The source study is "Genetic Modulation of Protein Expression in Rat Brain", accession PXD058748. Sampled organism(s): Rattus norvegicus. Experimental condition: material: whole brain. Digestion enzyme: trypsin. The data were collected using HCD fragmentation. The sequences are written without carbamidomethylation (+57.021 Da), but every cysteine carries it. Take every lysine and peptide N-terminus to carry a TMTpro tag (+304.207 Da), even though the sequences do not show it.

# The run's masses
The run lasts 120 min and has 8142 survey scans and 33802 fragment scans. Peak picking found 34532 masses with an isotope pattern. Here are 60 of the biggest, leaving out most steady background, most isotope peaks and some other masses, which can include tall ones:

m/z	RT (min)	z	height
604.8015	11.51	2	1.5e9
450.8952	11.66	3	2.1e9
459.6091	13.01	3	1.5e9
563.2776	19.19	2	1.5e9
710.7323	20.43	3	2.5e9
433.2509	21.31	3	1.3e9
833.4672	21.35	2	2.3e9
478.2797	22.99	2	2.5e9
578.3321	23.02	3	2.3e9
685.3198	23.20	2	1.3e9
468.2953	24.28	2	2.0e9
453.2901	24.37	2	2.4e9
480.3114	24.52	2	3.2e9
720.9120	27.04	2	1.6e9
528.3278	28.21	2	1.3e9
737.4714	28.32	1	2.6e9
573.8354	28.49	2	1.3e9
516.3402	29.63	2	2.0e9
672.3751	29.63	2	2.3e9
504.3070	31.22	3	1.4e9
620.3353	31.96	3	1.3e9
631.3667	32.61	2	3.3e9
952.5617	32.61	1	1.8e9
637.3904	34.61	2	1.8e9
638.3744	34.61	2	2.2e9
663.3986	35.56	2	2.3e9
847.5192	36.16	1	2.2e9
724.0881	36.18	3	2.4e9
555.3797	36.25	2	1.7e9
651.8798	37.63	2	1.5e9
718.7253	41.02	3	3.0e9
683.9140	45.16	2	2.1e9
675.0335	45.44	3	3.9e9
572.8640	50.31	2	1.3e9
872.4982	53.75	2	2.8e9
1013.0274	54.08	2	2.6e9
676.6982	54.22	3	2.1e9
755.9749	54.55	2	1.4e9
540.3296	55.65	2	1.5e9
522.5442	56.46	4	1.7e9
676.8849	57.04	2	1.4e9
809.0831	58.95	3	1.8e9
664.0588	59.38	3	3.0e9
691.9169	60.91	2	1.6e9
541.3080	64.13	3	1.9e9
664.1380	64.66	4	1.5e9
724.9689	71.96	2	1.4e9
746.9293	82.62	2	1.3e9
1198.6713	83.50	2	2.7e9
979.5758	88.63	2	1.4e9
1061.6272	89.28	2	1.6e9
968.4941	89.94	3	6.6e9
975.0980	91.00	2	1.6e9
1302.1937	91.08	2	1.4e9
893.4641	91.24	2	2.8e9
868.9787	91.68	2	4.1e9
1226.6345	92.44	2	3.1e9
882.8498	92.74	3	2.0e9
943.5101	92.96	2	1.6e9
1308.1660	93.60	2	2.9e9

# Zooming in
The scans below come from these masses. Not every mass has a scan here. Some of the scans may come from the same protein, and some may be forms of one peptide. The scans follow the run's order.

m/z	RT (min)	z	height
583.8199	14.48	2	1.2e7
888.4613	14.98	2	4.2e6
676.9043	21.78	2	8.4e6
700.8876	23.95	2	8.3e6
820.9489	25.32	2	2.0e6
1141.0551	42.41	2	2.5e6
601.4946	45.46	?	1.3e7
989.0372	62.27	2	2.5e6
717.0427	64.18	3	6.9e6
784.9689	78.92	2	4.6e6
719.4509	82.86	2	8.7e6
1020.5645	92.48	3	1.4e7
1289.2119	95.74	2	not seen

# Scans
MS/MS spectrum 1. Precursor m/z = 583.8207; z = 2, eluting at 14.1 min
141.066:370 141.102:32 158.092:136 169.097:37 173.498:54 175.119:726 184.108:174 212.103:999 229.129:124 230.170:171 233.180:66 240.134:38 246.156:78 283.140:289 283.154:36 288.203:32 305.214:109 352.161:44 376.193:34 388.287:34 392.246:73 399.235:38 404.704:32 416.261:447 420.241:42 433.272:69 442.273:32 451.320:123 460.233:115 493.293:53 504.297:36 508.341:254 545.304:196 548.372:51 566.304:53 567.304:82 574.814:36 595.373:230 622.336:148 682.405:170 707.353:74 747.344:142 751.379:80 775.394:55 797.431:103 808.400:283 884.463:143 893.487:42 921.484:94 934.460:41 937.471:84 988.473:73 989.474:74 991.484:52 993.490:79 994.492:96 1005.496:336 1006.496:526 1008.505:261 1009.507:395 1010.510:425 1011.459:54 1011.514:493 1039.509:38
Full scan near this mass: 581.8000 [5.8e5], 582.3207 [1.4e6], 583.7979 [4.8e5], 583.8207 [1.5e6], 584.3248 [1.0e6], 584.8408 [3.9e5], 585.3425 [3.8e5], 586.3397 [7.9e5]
Peptide call: STEEGIAR
Certainty: very strong, 99%
Source protein: Glutamate receptor ionotropic, kainate 4 (Grik4, Q01812) (or a close relative)
Ions assigned: [(175.12, "y1"), (246.16, "y2"), (416.26, "y4"), (545.30, "y5"), (775.39, "y7"), (392.25, "b1"), (493.29, "b2"), (622.34, "b3"), (751.38, "b4"), (808.40, "b5"), (921.48, "b6"), (158.09, "y1-NH3"), (229.13, "y2-NH3"), (399.24, "y4-NH3"), (893.49, "a6"), (574.81, "prec-H2O++"), (305.21, "tag ion")]

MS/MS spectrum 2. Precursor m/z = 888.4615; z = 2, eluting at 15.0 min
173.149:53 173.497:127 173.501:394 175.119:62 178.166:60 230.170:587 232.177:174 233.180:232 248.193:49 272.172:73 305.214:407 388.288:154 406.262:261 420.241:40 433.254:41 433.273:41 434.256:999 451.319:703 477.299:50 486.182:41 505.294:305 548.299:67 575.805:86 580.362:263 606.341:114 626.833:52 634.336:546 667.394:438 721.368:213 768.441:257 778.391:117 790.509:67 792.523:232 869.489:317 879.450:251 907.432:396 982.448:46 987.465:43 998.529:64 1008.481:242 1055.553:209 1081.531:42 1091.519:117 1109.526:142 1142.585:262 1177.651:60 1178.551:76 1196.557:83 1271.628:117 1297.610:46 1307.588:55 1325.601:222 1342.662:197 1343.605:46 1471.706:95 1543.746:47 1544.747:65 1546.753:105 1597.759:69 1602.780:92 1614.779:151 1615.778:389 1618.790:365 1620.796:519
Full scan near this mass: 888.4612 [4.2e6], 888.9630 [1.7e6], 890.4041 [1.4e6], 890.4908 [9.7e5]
Peptide call: EAESGETTSEK
Certainty: very strong, 99%
Source protein: Zinc finger protein 483 (Zfp483, A6KDV6)
Ions assigned: [(451.32, "y1"), (580.36, "y2"), (667.39, "y3"), (768.44, "y4"), (869.49, "y5"), (998.53, "y6"), (1055.55, "y7"), (1142.59, "y8"), (1271.63, "y9"), (1342.66, "y10"), (434.26, "b1"), (505.29, "b2"), (634.34, "b3"), (721.37, "b4"), (778.39, "b5"), (907.43, "b6"), (1008.48, "b7"), (1109.53, "b8"), (1196.56, "b9"), (1325.60, "b10"), (1091.52, "b8-H2O"), (1178.55, "b9-H2O"), (1307.59, "b10-H2O"), (406.26, "a1"), (477.30, "a2"), (606.34, "a3"), (1081.53, "a8"), (1297.61, "a10"), (879.45, "prec-H2O++"), (305.21, "tag ion")]

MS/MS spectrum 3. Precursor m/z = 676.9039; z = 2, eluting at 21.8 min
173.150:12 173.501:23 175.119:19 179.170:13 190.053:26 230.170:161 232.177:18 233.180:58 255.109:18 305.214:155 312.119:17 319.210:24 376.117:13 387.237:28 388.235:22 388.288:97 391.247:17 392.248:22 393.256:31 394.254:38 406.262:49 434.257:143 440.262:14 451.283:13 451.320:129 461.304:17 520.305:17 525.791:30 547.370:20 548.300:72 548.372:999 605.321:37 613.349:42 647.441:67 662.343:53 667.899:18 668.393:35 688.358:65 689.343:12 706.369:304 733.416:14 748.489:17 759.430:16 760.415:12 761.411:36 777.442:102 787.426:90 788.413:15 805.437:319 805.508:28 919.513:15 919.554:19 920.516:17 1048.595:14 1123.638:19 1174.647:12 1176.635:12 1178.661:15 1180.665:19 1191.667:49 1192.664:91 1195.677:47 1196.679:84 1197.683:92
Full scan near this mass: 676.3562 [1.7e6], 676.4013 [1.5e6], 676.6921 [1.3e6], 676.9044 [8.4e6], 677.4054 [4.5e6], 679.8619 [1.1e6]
Peptide call: ENGTVPK
Certainty: very strong, 99%
Source protein: Rho GTPase-activating protein 12 (Arhgap12, A0A8I6AN18)
Ions assigned: [(451.32, "y1"), (548.37, "y2"), (647.44, "y3"), (748.49, "y4"), (805.51, "y5"), (919.55, "y6"), (434.26, "b1"), (548.30, "b2"), (605.32, "b3"), (706.37, "b4"), (805.44, "b5"), (394.25, "y5-H2O++"), (688.36, "b4-H2O"), (689.34, "b4-NH3"), (787.43, "b5-H2O"), (788.41, "b5-NH3"), (406.26, "a1"), (520.31, "a2"), (777.44, "a5"), (667.90, "prec-H2O++"), (668.39, "prec-NH3++"), (305.21, "tag ion")]

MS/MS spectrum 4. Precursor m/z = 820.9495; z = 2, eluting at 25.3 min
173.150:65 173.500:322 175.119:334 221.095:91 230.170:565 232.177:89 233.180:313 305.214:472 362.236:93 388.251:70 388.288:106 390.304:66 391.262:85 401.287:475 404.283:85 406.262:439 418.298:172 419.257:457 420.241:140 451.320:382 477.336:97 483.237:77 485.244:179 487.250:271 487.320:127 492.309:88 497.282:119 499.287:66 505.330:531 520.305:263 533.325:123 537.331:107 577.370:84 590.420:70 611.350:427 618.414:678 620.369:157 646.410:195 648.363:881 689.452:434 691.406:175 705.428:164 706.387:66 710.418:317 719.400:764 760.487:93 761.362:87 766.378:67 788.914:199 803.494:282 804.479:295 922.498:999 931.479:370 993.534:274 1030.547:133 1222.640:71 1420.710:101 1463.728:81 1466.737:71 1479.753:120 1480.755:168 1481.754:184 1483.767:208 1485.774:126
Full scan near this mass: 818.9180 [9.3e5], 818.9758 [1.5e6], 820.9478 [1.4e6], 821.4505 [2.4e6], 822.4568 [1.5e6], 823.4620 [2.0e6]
Peptide call: NTQAPDVCK
Certainty: very strong, 99%
Source protein: Zinc finger protein 483 (Zfp483, A6KDV6)
Ions assigned: [(451.32, "y1"), (611.35, "y2"), (710.42, "y3"), (922.50, "y5"), (993.53, "y6"), (1222.64, "y8"), (419.26, "b1"), (520.31, "b2"), (648.36, "b3"), (719.40, "b4"), (931.48, "b6"), (1030.55, "b7"), (391.26, "a1"), (492.31, "a2"), (620.37, "a3"), (691.41, "a4"), (305.21, "tag ion")]

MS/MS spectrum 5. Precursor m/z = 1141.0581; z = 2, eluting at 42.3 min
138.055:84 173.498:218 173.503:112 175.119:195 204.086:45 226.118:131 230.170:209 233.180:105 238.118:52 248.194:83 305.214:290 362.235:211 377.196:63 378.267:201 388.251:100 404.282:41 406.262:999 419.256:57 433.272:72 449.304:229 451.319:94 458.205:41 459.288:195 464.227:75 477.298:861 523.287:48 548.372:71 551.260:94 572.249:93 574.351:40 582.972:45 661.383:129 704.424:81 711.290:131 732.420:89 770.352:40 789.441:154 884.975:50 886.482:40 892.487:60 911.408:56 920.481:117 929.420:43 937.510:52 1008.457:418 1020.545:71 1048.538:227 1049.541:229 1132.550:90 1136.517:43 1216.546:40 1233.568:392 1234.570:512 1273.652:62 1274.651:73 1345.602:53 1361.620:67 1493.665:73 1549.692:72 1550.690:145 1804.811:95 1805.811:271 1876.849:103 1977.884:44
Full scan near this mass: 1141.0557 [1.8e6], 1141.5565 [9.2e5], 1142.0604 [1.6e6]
Peptide call: TAPSAGMQPQPSLCSSAMR
Certainty: very strong, 99%
Source protein: calcium/calmodulin-dependent protein kinase (Camk2g, F1M3F8)
Ions assigned: [(175.12, "y1"), (377.20, "y3"), (464.23, "y4"), (551.26, "y5"), (711.29, "y6"), (911.41, "y8"), (1008.46, "y9"), (1136.52, "y10"), (1233.57, "y11"), (1361.62, "y12"), (1549.69, "y14"), (1804.81, "y17"), (406.26, "b1"), (477.30, "b2"), (574.35, "b3"), (661.38, "b4"), (732.42, "b5"), (789.44, "b6"), (920.48, "b7"), (1048.54, "b8"), (1273.65, "b10"), (1216.55, "y11-NH3"), (929.42, "y18-H2O++"), (459.29, "b2-H2O"), (378.27, "a1"), (449.30, "a2"), (704.42, "a5"), (892.49, "a7"), (1020.55, "a8"), (1132.55, "prec-NH3++"), (226.12, "int. QP"), (458.21, "int. PSLC"), (523.29, "int. PQPSL"), (572.25, "int. PSAGMQ"), (305.21, "tag ion"), (1049.54, "b8 13C"), (1234.57, "y11 13C"), (1274.65, "b10 13C")]

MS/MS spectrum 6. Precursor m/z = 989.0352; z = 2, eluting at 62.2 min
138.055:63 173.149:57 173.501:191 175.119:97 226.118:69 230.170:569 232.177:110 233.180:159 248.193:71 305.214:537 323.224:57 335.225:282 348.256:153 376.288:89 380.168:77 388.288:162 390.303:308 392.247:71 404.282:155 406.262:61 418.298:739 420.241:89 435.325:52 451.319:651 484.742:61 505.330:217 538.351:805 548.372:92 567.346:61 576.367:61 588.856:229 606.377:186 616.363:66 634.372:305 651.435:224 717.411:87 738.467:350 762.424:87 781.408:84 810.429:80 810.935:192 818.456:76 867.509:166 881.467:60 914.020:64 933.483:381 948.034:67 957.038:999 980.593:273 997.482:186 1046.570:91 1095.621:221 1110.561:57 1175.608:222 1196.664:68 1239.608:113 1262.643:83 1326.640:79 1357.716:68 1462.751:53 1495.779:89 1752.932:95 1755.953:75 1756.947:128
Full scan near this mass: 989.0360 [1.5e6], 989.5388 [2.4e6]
Peptide call: LSEM[Oxidation]TDLESISK
Certainty: very strong, 99%
Source protein: ATP-binding cassette, subfamily A (ABC1), member 8a (Abca8a, D3ZCF8)
Ions assigned: [(451.32, "y1"), (538.35, "y2"), (651.44, "y3"), (738.47, "y4"), (867.51, "y5"), (980.59, "y6"), (1095.62, "y7"), (1196.66, "y8"), (418.30, "b1"), (505.33, "b2"), (634.37, "b3"), (781.41, "b4"), (997.48, "b6"), (1110.56, "b7"), (1239.61, "b8"), (1326.64, "b9"), (1495.78, "y11-CH4SO"), (616.36, "b3-H2O"), (717.41, "b4-CH4SO"), (818.46, "b5-CH4SO"), (933.48, "b6-CH4SO"), (1046.57, "b7-CH4SO"), (1175.61, "b8-CH4SO"), (1262.64, "b9-CH4SO"), (1462.75, "b11-CH4SO"), (390.30, "a1"), (606.38, "a3"), (957.04, "prec-CH4SO++"), (305.21, "tag ion")]

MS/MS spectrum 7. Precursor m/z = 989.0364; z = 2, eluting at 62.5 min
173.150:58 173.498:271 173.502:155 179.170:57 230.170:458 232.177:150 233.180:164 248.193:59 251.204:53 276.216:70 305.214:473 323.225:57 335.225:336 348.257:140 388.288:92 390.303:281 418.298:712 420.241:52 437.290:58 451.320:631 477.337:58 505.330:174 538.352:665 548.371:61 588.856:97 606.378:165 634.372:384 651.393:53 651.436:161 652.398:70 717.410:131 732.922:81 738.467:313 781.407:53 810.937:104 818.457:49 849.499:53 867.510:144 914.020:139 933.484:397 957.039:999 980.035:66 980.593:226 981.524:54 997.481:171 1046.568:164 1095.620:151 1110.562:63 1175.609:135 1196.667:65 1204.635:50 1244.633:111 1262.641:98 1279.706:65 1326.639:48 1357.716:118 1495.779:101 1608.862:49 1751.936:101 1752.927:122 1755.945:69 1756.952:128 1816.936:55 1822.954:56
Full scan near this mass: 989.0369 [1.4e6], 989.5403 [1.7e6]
The same precursor as scan 6 and at about the same time. Shared peaks include that scan's y1, y2, y3, y4, y5, y6, y7 and y8.
Peptide call: LSEM[Oxidation]TDLESISK
Certainty: very strong, 99%
Source protein: ATP-binding cassette, subfamily A (ABC1), member 8a (Abca8a, D3ZCF8)
Ions assigned: [(451.32, "y1"), (538.35, "y2"), (651.44, "y3"), (738.47, "y4"), (867.51, "y5"), (980.59, "y6"), (1095.62, "y7"), (1196.67, "y8"), (418.30, "b1"), (505.33, "b2"), (634.37, "b3"), (781.41, "b4"), (997.48, "b6"), (1110.56, "b7"), (1326.64, "b9"), (849.50, "y5-H2O"), (1279.71, "y9-CH4SO"), (1495.78, "y11-CH4SO"), (717.41, "b4-CH4SO"), (818.46, "b5-CH4SO"), (933.48, "b6-CH4SO"), (1046.57, "b7-CH4SO"), (1175.61, "b8-CH4SO"), (1262.64, "b9-CH4SO"), (390.30, "a1"), (477.34, "a2"), (606.38, "a3"), (957.04, "prec-CH4SO++"), (980.04, "prec-H2O++"), (305.21, "tag ion")]

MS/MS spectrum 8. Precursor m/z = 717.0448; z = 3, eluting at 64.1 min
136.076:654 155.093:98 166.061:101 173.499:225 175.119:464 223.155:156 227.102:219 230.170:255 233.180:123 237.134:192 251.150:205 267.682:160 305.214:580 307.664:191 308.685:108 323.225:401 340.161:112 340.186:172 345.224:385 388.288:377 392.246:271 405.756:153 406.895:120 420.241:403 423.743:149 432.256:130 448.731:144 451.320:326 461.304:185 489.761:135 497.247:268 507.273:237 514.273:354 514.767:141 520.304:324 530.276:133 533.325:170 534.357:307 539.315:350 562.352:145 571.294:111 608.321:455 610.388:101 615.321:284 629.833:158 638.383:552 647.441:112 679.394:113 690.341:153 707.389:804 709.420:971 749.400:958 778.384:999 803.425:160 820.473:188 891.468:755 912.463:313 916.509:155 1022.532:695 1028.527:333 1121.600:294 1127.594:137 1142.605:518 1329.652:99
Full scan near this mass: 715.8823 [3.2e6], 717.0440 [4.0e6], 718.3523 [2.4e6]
Peptide call: SDTVLSDVHLYTPNQR
Certainty: very strong, 99%
Source protein: Methyltransferase 22, Kin17 lysine (Mettl22, D3Z9R2)
Ions assigned: [(175.12, "y1"), (514.27, "y4"), (615.32, "y5"), (778.38, "y6"), (891.47, "y7"), (1028.53, "y8"), (514.77, "y8++"), (1127.59, "y9"), (1329.65, "y11"), (392.25, "b1"), (507.27, "b2"), (608.32, "b3"), (707.39, "b4"), (820.47, "b5"), (1022.53, "b7"), (1121.60, "b8"), (629.83, "b9++"), (497.25, "y4-NH3"), (679.39, "a4"), (340.16, "int. PNQ"), (136.08, "immonium Y"), (305.21, "tag ion")]

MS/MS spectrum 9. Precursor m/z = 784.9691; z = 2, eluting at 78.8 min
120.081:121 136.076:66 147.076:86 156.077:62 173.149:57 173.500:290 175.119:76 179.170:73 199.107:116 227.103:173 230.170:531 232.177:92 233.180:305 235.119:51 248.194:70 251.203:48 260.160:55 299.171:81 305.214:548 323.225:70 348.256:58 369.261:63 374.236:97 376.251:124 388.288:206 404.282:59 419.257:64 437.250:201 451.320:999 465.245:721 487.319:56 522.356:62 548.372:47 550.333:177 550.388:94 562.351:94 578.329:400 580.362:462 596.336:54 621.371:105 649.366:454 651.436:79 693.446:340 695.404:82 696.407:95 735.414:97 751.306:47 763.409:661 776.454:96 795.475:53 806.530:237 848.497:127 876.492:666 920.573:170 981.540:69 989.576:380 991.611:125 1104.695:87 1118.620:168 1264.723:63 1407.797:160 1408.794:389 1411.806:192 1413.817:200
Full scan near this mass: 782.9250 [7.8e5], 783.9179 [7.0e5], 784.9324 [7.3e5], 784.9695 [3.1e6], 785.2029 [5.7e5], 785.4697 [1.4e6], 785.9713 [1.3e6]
Peptide call: CLANLIEK
Certainty: very strong, 99%
Source protein: Complement C2 (Q7TP05)
Ions assigned: [(451.32, "y1"), (580.36, "y2"), (693.45, "y3"), (806.53, "y4"), (920.57, "y5"), (991.61, "y6"), (1104.70, "y7"), (465.25, "b1"), (578.33, "b2"), (649.37, "b3"), (763.41, "b4"), (876.49, "b5"), (989.58, "b6"), (1118.62, "b7"), (562.35, "y2-H2O"), (437.25, "a1"), (550.33, "a2"), (621.37, "a3"), (735.41, "a4"), (848.50, "a5"), (776.45, "prec-NH3++"), (299.17, "int. LAN"), (305.21, "tag ion")]

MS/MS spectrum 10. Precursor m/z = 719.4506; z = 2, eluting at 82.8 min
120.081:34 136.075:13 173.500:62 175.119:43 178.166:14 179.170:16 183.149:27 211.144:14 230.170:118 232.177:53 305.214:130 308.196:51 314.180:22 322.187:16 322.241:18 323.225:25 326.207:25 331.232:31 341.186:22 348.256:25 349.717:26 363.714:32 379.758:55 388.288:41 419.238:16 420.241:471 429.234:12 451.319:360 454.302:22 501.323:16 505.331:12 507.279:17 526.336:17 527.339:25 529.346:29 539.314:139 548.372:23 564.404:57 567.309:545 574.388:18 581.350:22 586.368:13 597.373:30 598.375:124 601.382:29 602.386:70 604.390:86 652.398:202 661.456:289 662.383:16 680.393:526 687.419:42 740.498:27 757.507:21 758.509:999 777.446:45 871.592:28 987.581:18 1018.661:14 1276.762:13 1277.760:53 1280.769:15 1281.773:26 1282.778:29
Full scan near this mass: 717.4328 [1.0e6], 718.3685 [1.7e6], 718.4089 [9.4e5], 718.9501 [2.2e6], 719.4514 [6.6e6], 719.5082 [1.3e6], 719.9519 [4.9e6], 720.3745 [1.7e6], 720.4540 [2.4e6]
Peptide call: DFLPPLK
Certainty: very strong, 99%
Source protein: Zinc finger protein 26 (Zfp26, A0A0G2K2I4)
Ions assigned: [(451.32, "y1"), (564.40, "y2"), (661.46, "y3"), (758.51, "y4"), (379.76, "y4++"), (871.59, "y5"), (1018.66, "y6"), (420.24, "b1"), (567.31, "b2"), (680.39, "b3"), (777.45, "b4"), (987.58, "b6"), (740.50, "y4-H2O"), (501.32, "y6-NH3++"), (662.38, "b3-H2O"), (539.31, "a2"), (652.40, "a3"), (183.15, "int. LP-CO"), (211.14, "int. LP"), (308.20, "int. LPP"), (120.08, "immonium F"), (305.21, "tag ion")]

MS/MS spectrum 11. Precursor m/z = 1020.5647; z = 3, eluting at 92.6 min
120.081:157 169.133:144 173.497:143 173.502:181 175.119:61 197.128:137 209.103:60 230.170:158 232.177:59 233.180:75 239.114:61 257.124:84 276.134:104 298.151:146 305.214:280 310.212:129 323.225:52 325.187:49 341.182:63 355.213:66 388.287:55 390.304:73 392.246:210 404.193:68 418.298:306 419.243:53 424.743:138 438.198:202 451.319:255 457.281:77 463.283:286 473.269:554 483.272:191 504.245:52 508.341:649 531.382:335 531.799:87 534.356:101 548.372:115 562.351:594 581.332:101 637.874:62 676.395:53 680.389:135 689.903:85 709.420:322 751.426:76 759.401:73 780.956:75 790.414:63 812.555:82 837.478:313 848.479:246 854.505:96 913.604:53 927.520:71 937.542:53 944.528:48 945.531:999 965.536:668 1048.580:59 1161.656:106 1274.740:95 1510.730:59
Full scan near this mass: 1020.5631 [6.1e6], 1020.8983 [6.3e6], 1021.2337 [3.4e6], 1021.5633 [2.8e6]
Peptide call: SAVFQQPVIFLGADVTHPPAGDGK
Certainty: very strong, 99%
Source protein: Protein argonaute-1 (Ago1, A0A8I5Y871)
Ions assigned: [(451.32, "y1"), (508.34, "y2"), (680.39, "y4"), (751.43, "y5"), (848.48, "y6"), (424.74, "y6++"), (945.53, "y7"), (473.27, "y7++"), (392.25, "b1"), (463.28, "b2"), (562.35, "b3"), (709.42, "b4"), (837.48, "b5"), (965.54, "b6"), (1161.66, "b8"), (1274.74, "b9"), (927.52, "y7-H2O"), (534.36, "a3"), (937.54, "a6"), (169.13, "int. PV-CO"), (197.13, "int. PV"), (239.11, "int. TH"), (257.12, "int. QQ"), (276.13, "int. FQ"), (310.21, "int. PVI"), (325.19, "int. QPV"), (404.19, "int. FQQ"), (438.20, "int. PPAGD"), (457.28, "int. PVIF"), (120.08, "immonium F"), (305.21, "tag ion")]

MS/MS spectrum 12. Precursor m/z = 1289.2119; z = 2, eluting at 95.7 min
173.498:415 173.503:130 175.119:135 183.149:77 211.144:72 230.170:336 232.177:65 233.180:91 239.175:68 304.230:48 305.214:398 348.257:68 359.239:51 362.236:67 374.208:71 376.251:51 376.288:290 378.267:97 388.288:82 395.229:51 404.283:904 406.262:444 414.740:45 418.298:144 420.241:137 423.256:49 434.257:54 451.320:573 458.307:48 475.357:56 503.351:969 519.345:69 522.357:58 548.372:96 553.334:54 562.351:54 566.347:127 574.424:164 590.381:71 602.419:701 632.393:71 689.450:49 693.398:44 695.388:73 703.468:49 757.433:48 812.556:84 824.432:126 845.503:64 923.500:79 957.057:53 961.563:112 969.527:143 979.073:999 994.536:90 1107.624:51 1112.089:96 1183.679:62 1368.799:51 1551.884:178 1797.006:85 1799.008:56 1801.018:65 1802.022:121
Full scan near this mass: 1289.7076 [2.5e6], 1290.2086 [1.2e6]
Peptide call: VVVPIYCTSFLAVEEDK
Certainty: very strong, 99%
Source protein: Calcium homeostasis endoplasmic reticulum protein (Cherp, D3ZAX5)
Ions assigned: [(451.32, "y1"), (566.35, "y2"), (695.39, "y3"), (824.43, "y4"), (923.50, "y5"), (994.54, "y6"), (1107.62, "y7"), (404.28, "b1"), (503.35, "b2"), (602.42, "b3"), (812.56, "b5"), (376.29, "a1"), (475.36, "a2"), (574.42, "a3"), (183.15, "int. PI-CO"), (211.14, "int. PI"), (374.21, "int. PIY"), (305.21, "tag ion")]

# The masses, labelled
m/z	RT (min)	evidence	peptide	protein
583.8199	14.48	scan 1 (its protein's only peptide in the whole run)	STEEGIAR	Grik4 (or a close relative) (rests on one peptide)
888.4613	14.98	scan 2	EAESGETTSEK	Zfp483
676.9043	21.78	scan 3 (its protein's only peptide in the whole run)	ENGTVPK	Arhgap12 (rests on one peptide)
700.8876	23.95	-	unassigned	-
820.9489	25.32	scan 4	NTQAPDVCK	Zfp483
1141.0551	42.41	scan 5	TAPSAGMQPQPSLCSSAMR	Camk2g
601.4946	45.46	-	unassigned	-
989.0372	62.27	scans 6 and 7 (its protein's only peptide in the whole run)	LSEM[Oxidation]TDLESISK	Abca8a (rests on one peptide)
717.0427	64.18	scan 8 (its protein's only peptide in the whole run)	SDTVLSDVHLYTPNQR	Mettl22 (rests on one peptide)
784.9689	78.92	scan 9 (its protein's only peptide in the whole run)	CLANLIEK	Complement C2 (Q7TP05) (rests on one peptide)
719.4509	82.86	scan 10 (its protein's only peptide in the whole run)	DFLPPLK	Zfp26 (rests on one peptide)
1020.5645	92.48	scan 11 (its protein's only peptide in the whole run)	SAVFQQPVIFLGADVTHPPAGDGK	Ago1 (rests on one peptide)
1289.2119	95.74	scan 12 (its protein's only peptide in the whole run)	VVVPIYCTSFLAVEEDK	Cherp (rests on one peptide)

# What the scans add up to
- Scans 2 and 4: 2 peptides of Zinc finger protein 483 (Zfp483, A6KDV6). These scans cover residues 138-146 and 309-319 of its 733 residues.